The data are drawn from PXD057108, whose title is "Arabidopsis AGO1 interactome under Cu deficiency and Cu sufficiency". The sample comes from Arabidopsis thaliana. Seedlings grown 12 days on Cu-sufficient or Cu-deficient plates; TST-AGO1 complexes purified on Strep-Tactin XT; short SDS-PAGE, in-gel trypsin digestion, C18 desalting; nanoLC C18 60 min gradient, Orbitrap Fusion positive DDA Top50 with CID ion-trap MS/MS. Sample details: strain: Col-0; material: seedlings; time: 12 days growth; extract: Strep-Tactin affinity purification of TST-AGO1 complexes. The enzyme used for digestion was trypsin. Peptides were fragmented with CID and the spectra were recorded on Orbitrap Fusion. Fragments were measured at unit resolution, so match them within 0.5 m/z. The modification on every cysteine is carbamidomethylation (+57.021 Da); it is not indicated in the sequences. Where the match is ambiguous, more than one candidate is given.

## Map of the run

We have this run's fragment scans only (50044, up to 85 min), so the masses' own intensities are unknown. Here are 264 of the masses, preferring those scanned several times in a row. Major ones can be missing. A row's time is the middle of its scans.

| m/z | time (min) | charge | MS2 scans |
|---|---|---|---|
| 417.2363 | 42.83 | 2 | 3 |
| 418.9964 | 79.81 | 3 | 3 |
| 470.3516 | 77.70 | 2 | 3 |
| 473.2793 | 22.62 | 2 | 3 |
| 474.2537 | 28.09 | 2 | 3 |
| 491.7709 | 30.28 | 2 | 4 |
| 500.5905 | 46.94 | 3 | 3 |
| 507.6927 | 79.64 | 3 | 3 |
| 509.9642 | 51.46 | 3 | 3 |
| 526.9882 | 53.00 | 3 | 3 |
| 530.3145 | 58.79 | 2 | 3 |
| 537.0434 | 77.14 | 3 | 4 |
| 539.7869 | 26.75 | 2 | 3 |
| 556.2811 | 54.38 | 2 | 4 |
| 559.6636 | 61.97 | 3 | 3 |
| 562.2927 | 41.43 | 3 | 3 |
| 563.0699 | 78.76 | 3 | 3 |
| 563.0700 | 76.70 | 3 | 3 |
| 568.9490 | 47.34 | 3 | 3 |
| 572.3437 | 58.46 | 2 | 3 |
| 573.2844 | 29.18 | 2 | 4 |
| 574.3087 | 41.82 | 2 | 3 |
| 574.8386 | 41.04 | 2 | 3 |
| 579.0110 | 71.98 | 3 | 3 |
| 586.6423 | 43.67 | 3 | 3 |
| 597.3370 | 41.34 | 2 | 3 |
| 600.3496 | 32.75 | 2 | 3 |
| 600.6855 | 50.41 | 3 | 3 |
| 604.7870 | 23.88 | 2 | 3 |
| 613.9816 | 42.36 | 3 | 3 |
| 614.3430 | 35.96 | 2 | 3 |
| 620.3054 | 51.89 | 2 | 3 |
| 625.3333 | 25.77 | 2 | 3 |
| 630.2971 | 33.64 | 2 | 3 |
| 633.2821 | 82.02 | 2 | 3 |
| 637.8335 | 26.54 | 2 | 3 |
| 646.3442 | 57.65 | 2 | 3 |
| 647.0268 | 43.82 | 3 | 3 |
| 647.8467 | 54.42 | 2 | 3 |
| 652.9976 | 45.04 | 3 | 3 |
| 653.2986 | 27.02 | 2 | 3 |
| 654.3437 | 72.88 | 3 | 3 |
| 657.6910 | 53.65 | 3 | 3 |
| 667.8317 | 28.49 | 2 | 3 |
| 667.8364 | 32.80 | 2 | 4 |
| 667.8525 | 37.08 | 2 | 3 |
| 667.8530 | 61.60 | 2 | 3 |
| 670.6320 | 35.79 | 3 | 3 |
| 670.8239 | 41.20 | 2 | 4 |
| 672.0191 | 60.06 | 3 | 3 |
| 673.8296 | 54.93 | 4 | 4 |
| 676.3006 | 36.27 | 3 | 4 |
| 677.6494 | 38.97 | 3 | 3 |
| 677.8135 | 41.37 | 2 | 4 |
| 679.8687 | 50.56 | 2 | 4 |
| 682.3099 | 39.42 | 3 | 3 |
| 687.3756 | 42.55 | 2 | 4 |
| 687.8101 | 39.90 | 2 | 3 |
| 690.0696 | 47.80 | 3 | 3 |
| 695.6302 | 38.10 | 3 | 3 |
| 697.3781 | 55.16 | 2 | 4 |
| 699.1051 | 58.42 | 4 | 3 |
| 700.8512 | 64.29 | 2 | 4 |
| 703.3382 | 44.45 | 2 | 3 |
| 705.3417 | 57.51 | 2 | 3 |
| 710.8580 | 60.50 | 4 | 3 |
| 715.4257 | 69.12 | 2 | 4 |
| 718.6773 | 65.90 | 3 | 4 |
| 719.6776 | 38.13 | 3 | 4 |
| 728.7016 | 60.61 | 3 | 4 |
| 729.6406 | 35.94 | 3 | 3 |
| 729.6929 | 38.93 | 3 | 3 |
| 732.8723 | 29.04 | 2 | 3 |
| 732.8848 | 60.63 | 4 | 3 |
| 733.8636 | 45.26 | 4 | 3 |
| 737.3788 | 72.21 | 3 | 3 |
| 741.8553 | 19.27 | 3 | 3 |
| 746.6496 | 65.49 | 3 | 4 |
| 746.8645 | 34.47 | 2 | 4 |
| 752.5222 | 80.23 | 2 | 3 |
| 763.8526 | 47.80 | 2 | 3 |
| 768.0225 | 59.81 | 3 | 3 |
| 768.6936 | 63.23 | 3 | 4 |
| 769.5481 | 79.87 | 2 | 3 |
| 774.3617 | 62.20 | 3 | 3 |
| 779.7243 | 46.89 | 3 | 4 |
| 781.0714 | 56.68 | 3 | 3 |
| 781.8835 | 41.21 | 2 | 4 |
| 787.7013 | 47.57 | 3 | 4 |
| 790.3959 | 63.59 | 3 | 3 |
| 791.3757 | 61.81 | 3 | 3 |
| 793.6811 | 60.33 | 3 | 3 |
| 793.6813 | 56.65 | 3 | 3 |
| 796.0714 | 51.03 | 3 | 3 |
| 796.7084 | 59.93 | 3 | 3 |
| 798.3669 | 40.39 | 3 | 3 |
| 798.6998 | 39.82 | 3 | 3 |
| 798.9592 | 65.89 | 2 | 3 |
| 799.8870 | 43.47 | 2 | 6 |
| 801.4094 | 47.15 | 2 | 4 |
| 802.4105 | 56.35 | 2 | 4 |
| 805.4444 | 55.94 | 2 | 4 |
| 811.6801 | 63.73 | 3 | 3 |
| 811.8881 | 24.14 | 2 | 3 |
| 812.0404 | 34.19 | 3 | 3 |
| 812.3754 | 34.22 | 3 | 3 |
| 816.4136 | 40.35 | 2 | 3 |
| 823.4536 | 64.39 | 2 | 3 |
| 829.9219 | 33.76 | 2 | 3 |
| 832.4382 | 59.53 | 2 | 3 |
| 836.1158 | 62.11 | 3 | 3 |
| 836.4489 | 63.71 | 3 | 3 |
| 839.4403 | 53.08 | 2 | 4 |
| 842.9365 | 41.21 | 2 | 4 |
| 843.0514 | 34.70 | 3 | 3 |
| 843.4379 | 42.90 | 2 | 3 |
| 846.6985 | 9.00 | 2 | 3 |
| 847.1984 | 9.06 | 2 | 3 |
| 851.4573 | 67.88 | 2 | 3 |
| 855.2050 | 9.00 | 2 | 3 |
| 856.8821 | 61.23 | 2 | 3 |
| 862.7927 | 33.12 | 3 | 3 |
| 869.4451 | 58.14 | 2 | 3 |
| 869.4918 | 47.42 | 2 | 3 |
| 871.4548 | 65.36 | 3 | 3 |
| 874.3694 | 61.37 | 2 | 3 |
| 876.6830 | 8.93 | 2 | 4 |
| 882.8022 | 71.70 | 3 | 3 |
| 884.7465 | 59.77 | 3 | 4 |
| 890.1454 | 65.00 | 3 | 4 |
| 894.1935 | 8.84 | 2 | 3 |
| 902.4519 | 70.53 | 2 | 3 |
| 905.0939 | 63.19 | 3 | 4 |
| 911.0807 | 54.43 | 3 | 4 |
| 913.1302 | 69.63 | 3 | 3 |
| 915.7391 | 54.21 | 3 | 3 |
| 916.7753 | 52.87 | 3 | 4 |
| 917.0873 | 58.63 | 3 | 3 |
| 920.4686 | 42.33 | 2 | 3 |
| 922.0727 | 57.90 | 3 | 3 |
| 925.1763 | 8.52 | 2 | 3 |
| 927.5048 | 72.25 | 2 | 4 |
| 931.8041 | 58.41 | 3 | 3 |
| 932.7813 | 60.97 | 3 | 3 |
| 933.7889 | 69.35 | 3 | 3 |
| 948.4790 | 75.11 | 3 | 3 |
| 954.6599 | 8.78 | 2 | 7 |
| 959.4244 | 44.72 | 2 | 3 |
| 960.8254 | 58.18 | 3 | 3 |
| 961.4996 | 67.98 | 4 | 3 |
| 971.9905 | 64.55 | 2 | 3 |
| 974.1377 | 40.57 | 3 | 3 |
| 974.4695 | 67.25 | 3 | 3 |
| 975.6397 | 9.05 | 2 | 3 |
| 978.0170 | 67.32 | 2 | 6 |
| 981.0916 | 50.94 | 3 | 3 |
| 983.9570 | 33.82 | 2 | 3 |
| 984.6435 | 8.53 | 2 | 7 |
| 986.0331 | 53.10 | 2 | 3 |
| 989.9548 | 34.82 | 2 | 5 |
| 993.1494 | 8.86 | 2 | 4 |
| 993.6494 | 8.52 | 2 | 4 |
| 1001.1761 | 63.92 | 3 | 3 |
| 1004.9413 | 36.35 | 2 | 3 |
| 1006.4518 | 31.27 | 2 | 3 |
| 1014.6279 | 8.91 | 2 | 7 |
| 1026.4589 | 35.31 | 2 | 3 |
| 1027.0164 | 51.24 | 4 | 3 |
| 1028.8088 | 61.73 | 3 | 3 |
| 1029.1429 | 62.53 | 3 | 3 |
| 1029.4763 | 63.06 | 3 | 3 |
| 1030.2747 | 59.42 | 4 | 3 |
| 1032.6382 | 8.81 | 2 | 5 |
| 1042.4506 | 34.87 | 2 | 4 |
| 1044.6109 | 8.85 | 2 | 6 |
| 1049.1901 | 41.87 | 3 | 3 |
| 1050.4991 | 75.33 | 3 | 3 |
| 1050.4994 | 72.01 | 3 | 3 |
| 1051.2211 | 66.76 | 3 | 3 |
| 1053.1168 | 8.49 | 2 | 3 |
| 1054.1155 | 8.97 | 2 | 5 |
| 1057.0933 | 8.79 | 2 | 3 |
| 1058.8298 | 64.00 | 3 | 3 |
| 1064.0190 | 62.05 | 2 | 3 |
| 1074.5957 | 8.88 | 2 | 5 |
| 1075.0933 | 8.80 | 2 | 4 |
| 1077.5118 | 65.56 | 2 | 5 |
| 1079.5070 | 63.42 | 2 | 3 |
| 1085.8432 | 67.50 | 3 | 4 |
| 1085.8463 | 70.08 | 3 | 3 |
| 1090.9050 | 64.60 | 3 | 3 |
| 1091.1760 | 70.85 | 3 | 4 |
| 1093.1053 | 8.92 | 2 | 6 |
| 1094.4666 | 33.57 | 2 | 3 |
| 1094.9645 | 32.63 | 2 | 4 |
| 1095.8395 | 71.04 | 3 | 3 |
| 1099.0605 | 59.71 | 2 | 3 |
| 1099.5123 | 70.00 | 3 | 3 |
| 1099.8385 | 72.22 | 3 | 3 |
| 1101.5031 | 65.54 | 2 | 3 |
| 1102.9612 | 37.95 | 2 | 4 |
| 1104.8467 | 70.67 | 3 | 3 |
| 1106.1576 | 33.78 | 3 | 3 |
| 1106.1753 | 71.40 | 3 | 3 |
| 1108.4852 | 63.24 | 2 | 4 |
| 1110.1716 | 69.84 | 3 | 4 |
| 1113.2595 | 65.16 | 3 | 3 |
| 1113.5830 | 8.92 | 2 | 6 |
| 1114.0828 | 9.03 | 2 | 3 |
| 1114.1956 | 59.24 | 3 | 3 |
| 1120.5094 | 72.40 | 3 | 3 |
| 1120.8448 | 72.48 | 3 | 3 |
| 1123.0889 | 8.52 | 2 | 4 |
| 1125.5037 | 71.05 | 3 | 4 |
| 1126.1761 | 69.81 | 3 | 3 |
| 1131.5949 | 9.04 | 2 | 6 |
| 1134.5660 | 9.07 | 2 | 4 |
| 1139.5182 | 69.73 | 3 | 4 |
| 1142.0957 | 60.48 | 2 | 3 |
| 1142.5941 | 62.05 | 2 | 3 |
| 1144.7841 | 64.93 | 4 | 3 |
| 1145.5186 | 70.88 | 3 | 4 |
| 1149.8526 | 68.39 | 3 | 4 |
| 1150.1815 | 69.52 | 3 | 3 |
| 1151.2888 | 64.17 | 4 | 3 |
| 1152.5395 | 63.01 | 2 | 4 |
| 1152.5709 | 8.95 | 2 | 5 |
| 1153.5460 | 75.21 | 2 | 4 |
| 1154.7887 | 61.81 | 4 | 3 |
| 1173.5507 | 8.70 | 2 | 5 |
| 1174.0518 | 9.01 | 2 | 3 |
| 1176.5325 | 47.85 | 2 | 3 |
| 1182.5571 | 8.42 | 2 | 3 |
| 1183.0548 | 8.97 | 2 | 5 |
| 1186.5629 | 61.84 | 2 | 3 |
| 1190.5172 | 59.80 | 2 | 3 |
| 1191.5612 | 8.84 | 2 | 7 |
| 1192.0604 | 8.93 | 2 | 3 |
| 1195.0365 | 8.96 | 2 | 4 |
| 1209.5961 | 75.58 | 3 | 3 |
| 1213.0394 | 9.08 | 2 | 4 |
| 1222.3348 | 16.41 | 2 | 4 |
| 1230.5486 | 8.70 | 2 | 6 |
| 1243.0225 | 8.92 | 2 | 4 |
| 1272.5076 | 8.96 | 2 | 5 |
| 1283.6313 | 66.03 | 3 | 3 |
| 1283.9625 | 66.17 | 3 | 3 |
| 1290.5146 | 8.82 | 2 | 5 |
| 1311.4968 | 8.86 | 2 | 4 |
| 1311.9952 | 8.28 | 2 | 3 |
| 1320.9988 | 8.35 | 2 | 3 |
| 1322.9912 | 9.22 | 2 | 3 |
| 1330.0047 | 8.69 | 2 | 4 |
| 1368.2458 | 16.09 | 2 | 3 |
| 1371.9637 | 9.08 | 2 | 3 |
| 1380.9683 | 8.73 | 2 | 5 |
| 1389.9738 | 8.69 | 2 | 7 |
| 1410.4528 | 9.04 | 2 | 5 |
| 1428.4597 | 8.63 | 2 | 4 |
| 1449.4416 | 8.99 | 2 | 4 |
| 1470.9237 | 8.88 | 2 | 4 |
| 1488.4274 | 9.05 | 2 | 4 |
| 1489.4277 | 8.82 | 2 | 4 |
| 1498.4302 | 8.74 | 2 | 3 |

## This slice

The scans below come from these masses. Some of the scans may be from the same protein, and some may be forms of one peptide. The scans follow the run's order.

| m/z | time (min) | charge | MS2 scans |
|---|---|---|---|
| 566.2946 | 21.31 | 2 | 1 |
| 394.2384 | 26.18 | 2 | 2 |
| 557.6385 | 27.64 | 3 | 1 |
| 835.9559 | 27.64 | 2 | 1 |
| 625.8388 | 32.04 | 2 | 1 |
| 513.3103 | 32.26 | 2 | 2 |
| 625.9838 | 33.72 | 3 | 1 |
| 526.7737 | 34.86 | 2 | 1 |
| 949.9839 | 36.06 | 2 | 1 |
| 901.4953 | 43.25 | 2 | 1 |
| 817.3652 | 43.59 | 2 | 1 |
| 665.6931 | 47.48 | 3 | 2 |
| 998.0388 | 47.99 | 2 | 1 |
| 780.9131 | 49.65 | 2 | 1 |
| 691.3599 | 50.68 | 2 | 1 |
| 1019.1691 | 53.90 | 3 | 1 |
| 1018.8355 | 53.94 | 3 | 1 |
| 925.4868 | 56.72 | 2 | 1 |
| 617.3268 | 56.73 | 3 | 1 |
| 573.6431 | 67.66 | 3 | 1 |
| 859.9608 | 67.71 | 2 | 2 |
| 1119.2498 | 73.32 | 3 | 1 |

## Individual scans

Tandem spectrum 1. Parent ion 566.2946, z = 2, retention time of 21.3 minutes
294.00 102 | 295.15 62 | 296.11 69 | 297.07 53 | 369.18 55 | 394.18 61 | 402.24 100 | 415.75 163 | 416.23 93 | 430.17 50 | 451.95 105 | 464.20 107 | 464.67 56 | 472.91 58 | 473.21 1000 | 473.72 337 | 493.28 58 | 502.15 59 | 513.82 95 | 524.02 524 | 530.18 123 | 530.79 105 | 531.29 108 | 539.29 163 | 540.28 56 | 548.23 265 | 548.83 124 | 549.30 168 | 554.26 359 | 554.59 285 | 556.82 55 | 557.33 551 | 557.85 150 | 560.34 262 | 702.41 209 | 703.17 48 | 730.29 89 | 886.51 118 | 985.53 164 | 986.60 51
Rank 1: ADDKYHGVVK (almost certain, 99%)
Fragment matches: b7^2+ = 394.18 | y4 = 402.24 | y7^2+ = 415.75 | b4 = 430.17 | y8^2+ = 473.21 | b9^2+ = 493.28 | y9^2+ = 530.79 | y5 = 539.29 | y5 isotope = 540.28 | precursor-H2O^2+ = 557.33 | y6 = 702.41 | b6 = 730.29 | b8 = 886.51 | b9 = 985.53 | b9 isotope = 986.60

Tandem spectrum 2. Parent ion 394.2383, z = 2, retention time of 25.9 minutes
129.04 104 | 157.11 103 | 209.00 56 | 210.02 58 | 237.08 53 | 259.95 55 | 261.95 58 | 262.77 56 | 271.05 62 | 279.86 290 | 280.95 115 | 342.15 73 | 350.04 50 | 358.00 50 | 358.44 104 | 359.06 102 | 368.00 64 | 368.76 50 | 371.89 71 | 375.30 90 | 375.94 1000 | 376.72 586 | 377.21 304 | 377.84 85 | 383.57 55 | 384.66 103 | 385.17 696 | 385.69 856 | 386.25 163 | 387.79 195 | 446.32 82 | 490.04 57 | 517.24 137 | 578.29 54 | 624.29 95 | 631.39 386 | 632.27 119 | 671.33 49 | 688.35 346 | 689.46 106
Rank 1: VGNASVIK (highly likely, 95%)
Fragment matches: a2 or y1-H2O = 129.04 | b2 = 157.11 | b3 = 271.05 | b4 = 342.15 | precursor-H2O^2+ = 385.69 | y4 = 446.32 | y5 = 517.24 | b7-NH3 = 624.29 | y6 = 631.39 | y6 isotope = 632.27 | y7-NH3 = 671.33 | y7 = 688.35 | y7 isotope = 689.46

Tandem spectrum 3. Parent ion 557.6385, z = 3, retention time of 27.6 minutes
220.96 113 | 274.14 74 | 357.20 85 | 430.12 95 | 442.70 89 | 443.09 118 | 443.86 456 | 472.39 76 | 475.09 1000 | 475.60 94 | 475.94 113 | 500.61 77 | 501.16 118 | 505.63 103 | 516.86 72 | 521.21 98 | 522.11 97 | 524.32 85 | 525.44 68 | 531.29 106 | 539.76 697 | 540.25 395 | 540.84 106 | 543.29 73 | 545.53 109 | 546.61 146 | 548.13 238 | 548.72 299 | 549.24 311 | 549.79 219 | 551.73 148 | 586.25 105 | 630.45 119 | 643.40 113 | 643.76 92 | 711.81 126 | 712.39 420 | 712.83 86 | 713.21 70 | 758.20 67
Rank 1: TFHDLNGKQVEVKR (almost certain, 99%)
Fragment matches: y7^2+ = 443.86 | y8^2+ = 472.39 | y12^3+ = 475.09 | b4 = 501.16 | b9^2+ = 521.21 | y4 = 531.29 | precursor-H2O^3+ = 551.73 | y10^2+ or a5 = 586.25 | y5 = 630.45 | y11^2+ = 643.40 | y12^2+ = 712.39 | y6 = 758.20

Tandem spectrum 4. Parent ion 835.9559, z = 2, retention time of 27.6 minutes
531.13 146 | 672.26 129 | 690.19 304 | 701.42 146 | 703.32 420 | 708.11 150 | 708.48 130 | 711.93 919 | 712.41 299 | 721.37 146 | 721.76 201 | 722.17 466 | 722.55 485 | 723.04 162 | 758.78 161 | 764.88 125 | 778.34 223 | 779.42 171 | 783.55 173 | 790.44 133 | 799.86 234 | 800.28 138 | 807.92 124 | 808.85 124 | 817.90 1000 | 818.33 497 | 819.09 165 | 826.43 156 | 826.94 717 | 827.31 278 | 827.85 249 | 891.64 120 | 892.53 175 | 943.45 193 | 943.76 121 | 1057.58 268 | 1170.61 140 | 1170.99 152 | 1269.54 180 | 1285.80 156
Rank 1: TFHDLNGKQVEVKR (almost certain, 99%)
Fragment matches: y4 = 531.13 | y12^2+ = 711.93 | precursor-H2O^2+ = 826.94 | y8 = 943.45 | y9 = 1057.58 | y10 = 1170.61 | b11 = 1269.54 | y11 = 1285.80

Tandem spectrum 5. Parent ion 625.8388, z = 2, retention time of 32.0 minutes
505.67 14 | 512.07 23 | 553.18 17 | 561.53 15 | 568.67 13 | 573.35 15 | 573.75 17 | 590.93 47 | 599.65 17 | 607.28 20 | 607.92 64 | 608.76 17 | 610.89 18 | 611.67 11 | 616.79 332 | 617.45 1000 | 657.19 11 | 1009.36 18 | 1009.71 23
Rank 1: QIGGPMHQLAAK (highly likely, 90%)
Fragment matches: precursor-H2O^2+ = 616.79 | y10 = 1009.71

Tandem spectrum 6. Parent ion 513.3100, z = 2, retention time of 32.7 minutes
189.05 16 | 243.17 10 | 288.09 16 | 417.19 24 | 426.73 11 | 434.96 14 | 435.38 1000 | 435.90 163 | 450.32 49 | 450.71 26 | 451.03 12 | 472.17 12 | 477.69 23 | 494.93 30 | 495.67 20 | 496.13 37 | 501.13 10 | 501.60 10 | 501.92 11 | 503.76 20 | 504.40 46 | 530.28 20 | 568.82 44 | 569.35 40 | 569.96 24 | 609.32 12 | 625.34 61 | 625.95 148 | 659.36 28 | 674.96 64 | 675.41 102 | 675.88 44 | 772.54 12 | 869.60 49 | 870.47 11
Rank 1: GVPIEIGKGR (almost certain, 99%)
Fragment matches: y4 = 417.19 | y8^2+ = 435.38 | b5 = 496.13 | precursor-H2O^2+ = 504.40 | y5 = 530.28 | b6 = 609.32 | y6 = 659.36 | y8 = 869.60 | y8 isotope = 870.47

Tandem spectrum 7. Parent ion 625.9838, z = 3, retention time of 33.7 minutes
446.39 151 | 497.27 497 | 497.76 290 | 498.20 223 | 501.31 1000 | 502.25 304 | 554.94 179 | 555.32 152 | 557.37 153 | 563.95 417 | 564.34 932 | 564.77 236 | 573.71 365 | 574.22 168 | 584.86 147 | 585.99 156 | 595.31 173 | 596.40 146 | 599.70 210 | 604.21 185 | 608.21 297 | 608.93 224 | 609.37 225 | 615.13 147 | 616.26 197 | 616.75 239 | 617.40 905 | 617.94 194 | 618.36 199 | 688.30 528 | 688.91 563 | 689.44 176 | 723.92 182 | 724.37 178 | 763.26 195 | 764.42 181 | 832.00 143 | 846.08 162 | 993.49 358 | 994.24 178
Rank 1: ADDKYHGVVKFDPATGR (highly likely, 90%)
Fragment matches: y8^2+ = 446.39 | y5 = 501.31 | y5 isotope = 502.25 | b10^2+ = 557.37 | y15^3+ = 564.34 | y11^2+ = 573.71 | y6 = 616.26 | b12^2+ = 688.30 | y13^2+ = 723.92 | y7 = 763.26

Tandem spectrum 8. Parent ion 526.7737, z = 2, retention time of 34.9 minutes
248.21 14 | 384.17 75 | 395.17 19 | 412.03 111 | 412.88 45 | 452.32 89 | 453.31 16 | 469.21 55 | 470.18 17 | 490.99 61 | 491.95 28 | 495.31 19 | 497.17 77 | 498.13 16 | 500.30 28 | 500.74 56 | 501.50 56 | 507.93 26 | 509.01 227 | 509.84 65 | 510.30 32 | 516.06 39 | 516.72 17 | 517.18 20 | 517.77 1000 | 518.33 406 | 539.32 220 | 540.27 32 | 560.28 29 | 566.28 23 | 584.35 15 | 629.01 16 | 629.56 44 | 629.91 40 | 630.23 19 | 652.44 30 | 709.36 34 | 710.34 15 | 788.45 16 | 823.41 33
Rank 1: QTNGLSGFTK (almost certain, 99%)
Fragment matches: y2 = 248.21 | b4-NH3 = 384.17 | y8^2+ = 412.03 | y4 = 452.32 | y4 isotope = 453.31 | b5-NH3 = 497.17 | b5-NH3 isotope = 498.13 | precursor-H2O^2+ = 517.77 | y5 = 539.32 | y5 isotope = 540.27 | y6 = 652.44 | y7 = 709.36 | y7 isotope = 710.34 | y8 = 823.41

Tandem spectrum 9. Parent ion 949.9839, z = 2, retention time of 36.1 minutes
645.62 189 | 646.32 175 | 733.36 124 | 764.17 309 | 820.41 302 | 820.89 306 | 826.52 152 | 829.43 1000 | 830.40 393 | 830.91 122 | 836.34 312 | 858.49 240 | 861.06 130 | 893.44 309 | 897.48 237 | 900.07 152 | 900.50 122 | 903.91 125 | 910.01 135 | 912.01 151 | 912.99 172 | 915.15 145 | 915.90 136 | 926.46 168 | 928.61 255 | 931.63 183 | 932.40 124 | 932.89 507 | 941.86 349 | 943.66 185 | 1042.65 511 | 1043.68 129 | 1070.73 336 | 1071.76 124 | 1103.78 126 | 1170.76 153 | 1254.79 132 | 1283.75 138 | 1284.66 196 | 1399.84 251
Rank 1: GSDIKDLQVNPSPSAQSR (highly likely, 90%)
Fragment matches: y6 = 645.62 | y14^2+ = 764.17 | y15^2+ = 820.89 | y8 = 829.43 | y8 isotope = 830.40 | y9 = 943.66 | y10 = 1042.65 | y10 isotope = 1043.68 | b10 = 1070.73 | b10 isotope = 1071.76 | y11 = 1170.76 | b12 = 1254.79 | y12 = 1283.75

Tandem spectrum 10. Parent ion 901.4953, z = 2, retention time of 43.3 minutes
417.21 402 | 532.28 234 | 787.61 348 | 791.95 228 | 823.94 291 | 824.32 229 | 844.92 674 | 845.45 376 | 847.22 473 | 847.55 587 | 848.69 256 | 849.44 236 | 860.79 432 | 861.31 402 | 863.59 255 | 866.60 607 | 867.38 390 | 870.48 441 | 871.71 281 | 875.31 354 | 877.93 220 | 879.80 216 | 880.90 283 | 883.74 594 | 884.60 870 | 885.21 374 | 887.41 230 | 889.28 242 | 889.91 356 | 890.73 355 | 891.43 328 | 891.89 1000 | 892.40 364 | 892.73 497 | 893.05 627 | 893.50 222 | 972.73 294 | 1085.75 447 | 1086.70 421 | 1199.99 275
Rank 1: GTASASEILAGALKDNKR (highly likely, 90%)
Fragment matches: y3 = 417.21 | y4 = 532.28 | precursor-H2O^2+ = 892.40 | y9 = 972.73 | y10 = 1085.75

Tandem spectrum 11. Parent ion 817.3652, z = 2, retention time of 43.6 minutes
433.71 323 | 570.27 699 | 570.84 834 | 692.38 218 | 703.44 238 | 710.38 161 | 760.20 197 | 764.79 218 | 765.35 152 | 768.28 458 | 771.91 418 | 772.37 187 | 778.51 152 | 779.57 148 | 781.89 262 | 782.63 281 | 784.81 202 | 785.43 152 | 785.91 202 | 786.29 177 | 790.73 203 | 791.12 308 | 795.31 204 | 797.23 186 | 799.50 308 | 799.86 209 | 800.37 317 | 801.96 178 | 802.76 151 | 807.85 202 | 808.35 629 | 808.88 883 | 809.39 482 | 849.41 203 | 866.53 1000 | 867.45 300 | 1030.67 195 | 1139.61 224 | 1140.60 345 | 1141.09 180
Rank 1: no peptide assigned

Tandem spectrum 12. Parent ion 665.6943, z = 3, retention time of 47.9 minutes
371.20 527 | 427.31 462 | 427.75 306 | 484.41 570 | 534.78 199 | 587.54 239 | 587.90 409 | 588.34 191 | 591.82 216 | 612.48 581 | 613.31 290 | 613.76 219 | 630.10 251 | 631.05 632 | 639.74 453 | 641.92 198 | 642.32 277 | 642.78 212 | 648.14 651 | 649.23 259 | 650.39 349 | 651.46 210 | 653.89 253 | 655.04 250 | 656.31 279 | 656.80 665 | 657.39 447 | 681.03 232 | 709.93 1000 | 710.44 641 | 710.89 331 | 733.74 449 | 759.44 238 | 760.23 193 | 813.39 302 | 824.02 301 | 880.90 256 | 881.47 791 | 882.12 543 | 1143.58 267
Rank 1: AYDQVVHDVDLQKLPVR (almost certain, 99%)
Fragment matches: y3 = 371.20 | y7^2+ = 427.31 | y4 = 484.41 | y9^2+ = 534.78 | y15^3+ = 587.90 | y10^2+ = 591.82 | y5 = 612.48 | y5 isotope = 613.31 | y16^3+ = 642.32 | y12^2+ = 709.93 | y13^2+ = 759.44 | b7 = 813.39 | y15^2+ = 881.47

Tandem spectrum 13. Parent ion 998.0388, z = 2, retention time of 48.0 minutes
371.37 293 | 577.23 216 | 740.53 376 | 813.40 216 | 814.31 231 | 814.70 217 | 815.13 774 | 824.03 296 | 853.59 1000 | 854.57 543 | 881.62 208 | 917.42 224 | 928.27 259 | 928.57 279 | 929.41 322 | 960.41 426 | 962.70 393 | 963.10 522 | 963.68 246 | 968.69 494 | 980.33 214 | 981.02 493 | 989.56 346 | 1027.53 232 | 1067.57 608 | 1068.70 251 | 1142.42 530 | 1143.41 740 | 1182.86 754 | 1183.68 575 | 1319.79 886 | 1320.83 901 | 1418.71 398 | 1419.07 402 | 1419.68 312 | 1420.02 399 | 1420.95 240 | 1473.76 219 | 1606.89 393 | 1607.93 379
Rank 1: AYDQVVHDVDLQKLPVR (almost certain, 99%)
Fragment matches: y3 = 371.37 | b5 = 577.23 | y6 = 740.53 | b7 = 813.40 | y14-H2O^2+ = 814.70 | y7 = 853.59 | y7 isotope = 854.57 | b8 = 928.57 | y16^2+ = 962.70 | y8 = 968.69 | b9 = 1027.53 | y9 = 1067.57 | y9 isotope = 1068.70 | b10 = 1142.42 | y10 = 1182.86 | y10 isotope = 1183.68 | y11 = 1319.79 | y11 isotope = 1320.83 | y12 = 1419.07 | b14-H2O = 1606.89 | b14-H2O isotope = 1607.93

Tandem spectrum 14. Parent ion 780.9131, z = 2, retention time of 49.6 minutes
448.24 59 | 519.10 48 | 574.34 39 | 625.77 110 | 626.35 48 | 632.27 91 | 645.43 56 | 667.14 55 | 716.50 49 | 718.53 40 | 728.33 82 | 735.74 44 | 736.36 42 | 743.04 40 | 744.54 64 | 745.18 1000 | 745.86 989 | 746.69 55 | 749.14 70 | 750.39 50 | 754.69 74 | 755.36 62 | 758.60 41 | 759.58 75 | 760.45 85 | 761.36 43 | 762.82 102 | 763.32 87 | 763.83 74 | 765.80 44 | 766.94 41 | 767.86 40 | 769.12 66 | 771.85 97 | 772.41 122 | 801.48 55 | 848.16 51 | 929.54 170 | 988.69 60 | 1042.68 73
Rank 1: YFHALGAGVIEEVR (almost certain, 99%)
Fragment matches: b3 = 448.24 | y12^2+ = 625.77 | b5 = 632.27 | y5 = 645.43 | y6 = 744.54 | b7 = 760.45 | b7 isotope = 761.36 | precursor-H2O^2+ = 771.85 | y7 = 801.48 | y9 = 929.54 | y10 = 1042.68

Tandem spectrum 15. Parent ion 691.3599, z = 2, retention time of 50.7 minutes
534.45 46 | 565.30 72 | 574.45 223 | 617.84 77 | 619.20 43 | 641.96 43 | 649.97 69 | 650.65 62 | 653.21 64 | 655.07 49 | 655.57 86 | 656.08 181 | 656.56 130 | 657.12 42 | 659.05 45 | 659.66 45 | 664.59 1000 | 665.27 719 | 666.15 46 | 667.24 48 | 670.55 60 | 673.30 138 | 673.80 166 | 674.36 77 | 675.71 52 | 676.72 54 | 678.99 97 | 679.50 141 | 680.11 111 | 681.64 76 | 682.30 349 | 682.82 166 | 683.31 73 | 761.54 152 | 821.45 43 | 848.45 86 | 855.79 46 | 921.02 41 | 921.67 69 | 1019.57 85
Rank 1: FSQGNSPSFGILK (almost certain, 99%)
Fragment matches: b5 = 534.45 | y11^2+ = 574.45 | y6 = 664.59 | precursor-H2O^2+ = 682.30 | y7 = 761.54 | y8 = 848.45 | y10 = 1019.57

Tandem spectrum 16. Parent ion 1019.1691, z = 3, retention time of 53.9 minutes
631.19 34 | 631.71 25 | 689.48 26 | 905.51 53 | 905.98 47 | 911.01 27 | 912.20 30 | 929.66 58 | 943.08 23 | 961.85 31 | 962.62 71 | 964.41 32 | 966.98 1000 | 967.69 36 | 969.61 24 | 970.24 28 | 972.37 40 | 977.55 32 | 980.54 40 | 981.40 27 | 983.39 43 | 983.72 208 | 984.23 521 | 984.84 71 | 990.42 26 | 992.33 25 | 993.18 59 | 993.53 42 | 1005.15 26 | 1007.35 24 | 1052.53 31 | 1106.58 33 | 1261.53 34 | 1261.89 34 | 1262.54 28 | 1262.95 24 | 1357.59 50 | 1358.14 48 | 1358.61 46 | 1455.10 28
Rank 1: LGVAPSKNDGFSLTSGDFPSLGAEKDTSEK via the M+1 peak (about even, 55%); else something unlisted (about even, 45%)
Fragment matches: y9 = 964.41 | y12 = 1261.53 | y26^2+ = 1357.59

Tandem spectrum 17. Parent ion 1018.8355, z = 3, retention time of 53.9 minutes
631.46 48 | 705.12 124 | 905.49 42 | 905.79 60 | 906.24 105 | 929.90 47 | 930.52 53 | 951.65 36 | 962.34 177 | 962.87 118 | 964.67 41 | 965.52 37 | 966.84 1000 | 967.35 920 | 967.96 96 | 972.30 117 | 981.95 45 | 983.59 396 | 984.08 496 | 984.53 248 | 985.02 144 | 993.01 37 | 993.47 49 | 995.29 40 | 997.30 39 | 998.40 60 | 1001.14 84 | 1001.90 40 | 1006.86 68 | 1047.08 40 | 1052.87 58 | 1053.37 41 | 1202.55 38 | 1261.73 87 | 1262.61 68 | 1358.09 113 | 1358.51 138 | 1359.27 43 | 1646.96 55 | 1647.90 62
Rank 1: LGVAPSKNDGFSLTSGDFPSLGAEKDTSEK (about even, 60%); else something unlisted (about even, 40%)
Fragment matches: y12^2+ = 631.46 | y13^2+ = 705.12 | y26^3+ = 905.49 | y28^3+ = 962.34 | y12 = 1261.73 | y12 isotope = 1262.61 | y26^2+ = 1358.09 | b17 = 1646.96 | b17 isotope = 1647.90

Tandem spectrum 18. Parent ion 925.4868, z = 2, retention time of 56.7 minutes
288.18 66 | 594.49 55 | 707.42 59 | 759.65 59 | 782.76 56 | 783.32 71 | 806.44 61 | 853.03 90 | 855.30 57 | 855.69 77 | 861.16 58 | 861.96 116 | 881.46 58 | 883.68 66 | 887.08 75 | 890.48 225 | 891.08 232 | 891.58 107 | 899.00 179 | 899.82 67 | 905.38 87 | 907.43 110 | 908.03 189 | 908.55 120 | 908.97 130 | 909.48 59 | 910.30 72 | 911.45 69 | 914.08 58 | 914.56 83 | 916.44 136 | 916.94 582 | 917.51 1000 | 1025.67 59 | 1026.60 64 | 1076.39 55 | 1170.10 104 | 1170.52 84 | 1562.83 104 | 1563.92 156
Rank 1: QLSDELRSDVIFNVSK (highly likely, 90%)
Fragment matches: y5 = 594.49 | y6 = 707.42 | y7 = 806.44 | precursor-H2O^2+ = 916.94 | b9-H2O = 1026.60

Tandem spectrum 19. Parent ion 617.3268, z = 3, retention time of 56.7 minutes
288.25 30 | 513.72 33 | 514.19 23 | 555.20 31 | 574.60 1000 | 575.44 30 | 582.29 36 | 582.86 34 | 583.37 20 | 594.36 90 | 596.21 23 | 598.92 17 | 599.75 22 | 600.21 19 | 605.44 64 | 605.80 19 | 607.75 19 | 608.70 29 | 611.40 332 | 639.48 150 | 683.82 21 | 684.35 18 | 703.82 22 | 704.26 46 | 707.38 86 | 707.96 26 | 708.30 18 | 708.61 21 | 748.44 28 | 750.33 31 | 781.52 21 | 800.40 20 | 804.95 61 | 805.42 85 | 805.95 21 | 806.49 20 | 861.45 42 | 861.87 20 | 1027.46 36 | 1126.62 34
Rank 1: QLSDELRSDVIFNVSK (almost certain, 99%)
Fragment matches: b9-H2O^2+ = 513.72 | b5-H2O = 555.20 | y15^3+ or y10-NH3^2+ = 574.60 | y10^2+ = 582.86 | y5 = 594.36 | precursor-H2O^3+ = 611.40 | y11^2+ = 639.48 | y12^2+ = 703.82 | y6 = 707.38 | y14^2+ = 804.95 | y15^2+ = 861.45 | b9-NH3 = 1027.46 | b10-NH3 = 1126.62

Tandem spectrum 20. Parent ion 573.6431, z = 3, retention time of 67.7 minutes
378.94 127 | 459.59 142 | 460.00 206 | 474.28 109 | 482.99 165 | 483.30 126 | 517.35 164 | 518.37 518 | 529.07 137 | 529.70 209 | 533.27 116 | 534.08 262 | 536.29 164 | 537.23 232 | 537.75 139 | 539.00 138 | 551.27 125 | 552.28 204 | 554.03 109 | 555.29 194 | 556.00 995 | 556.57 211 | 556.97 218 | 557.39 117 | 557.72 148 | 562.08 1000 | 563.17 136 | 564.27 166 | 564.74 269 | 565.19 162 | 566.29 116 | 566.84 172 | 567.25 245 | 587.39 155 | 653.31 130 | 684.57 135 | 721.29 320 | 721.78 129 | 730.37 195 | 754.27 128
Rank 1: IFVGGLPPALTSDEFR (highly likely, 90%)
Fragment matches: b5 = 474.28 | b10^2+ = 483.30 | y9^2+ = 518.37 | b11^2+ = 534.08 | y10^2+ = 566.84 | b6 = 587.39 | y5 = 653.31 | y6 = 754.27

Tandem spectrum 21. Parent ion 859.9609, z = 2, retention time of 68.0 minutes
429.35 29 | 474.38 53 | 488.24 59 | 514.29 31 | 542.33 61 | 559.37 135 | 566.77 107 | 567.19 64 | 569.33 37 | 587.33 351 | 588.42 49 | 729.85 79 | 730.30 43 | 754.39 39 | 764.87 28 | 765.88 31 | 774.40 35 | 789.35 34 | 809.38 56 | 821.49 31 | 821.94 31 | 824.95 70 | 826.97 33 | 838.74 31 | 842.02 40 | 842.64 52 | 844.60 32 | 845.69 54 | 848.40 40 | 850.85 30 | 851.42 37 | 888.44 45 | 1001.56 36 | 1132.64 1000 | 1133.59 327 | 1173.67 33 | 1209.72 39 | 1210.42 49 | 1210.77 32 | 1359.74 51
The same neutral mass as scan 20, in a different charge state and at about the same time. Shared peaks include that scan's b5, b6, y6 and y10^2+.
Rank 1: IFVGGLPPALTSDEFR (highly likely, 90%)
Fragment matches: b5 = 474.38 | a6 = 559.37 | y10^2+ = 566.77 | b6-H2O = 569.33 | b6 = 587.33 | b6 isotope = 588.42 | y6 = 754.39 | y10 = 1132.64 | y10 isotope = 1133.59 | y13 = 1359.74

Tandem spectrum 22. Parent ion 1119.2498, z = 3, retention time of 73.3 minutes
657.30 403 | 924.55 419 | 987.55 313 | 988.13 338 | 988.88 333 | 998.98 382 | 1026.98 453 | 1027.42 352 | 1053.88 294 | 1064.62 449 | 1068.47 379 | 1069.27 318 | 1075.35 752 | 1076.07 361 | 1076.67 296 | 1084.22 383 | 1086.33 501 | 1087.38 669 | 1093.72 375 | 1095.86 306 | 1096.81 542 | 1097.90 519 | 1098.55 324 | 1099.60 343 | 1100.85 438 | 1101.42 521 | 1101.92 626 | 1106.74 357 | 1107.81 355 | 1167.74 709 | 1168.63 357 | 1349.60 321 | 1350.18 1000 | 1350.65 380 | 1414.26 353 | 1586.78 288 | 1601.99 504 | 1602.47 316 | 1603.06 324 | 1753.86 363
Rank 1: YIDHGAPADQLAEAGLMPSHIAATALNLIGAPR via the M+1 peak (highly likely, 90%)
Fragment matches: b6 = 657.30 | y9 = 924.55 | y20^2+ = 987.55 | y31^3+ = 1026.98 | y32^3+ = 1064.62 | b10 = 1068.47 | y11 = 1096.81 | y12 = 1167.74 | y12 isotope = 1168.63 | y27^2+ = 1350.18 | y16 = 1601.99 | b17 = 1753.86

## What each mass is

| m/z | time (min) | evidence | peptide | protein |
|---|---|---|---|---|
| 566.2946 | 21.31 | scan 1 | ADDKYHGVVK | DXS |
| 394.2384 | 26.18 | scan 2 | VGNASVIK | Pyruvate kinase (A0A178UH02) |
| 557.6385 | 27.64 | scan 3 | TFHDLNGKQVEVKR | RBGD2 |
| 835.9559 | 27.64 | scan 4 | TFHDLNGKQVEVKR | RBGD2 |
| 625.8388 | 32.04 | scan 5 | QIGGPMHQLAAK | DXS |
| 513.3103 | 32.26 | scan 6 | GVPIEIGKGR | DXS |
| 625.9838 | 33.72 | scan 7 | ADDKYHGVVKFDPATGR | DXS |
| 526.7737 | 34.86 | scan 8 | QTNGLSGFTK | DXS |
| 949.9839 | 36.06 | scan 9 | GSDIKDLQVNPSPSAQSR | DCP5-L |
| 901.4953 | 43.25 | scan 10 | GTASASEILAGALKDNKR | CTPA2 |
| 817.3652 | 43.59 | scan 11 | no label | - |
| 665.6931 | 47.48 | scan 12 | AYDQVVHDVDLQKLPVR | DXS |
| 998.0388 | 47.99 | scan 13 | AYDQVVHDVDLQKLPVR | DXS |
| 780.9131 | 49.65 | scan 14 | YFHALGAGVIEEVR | UBP1C |
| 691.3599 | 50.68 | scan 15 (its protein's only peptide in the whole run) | FSQGNSPSFGILK | hypothetical protein (A0A7G2F7D7) (rests on one peptide) |
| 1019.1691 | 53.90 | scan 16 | LGVAPSKNDGFSLTSGDFPSLGAEKDTSEK via the M+1 peak (uncertain) | MOS1, if the peptide is right |
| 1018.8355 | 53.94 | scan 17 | LGVAPSKNDGFSLTSGDFPSLGAEKDTSEK (uncertain) | MOS1, if the peptide is right |
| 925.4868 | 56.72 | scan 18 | QLSDELRSDVIFNVSK | DXS |
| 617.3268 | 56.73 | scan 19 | QLSDELRSDVIFNVSK | DXS |
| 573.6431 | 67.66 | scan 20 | IFVGGLPPALTSDEFR | RBGD2 |
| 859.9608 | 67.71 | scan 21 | IFVGGLPPALTSDEFR | RBGD2 |
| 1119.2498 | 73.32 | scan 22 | YIDHGAPADQLAEAGLMPSHIAATALNLIGAPR via the M+1 peak | DXS |

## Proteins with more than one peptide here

- Scans 1, 5, 6, 7, 8, 12, 13, 18, 19 and 22: 8 peptides of 1-deoxy-D-xylulose-5-phosphate synthase, chloroplastic (DXS, Q38854). These scans cover residues 96-111, 166-175, 293-304, 374-390, 479-495, 572-581 and 681-713 of its 717 residues.
- Scans 3, 4, 20 and 21: 2 peptides of Putative RNA-binding protein (RBGD2, O22791). These scans cover residues 112-127 and 171-184 of its 404 residues.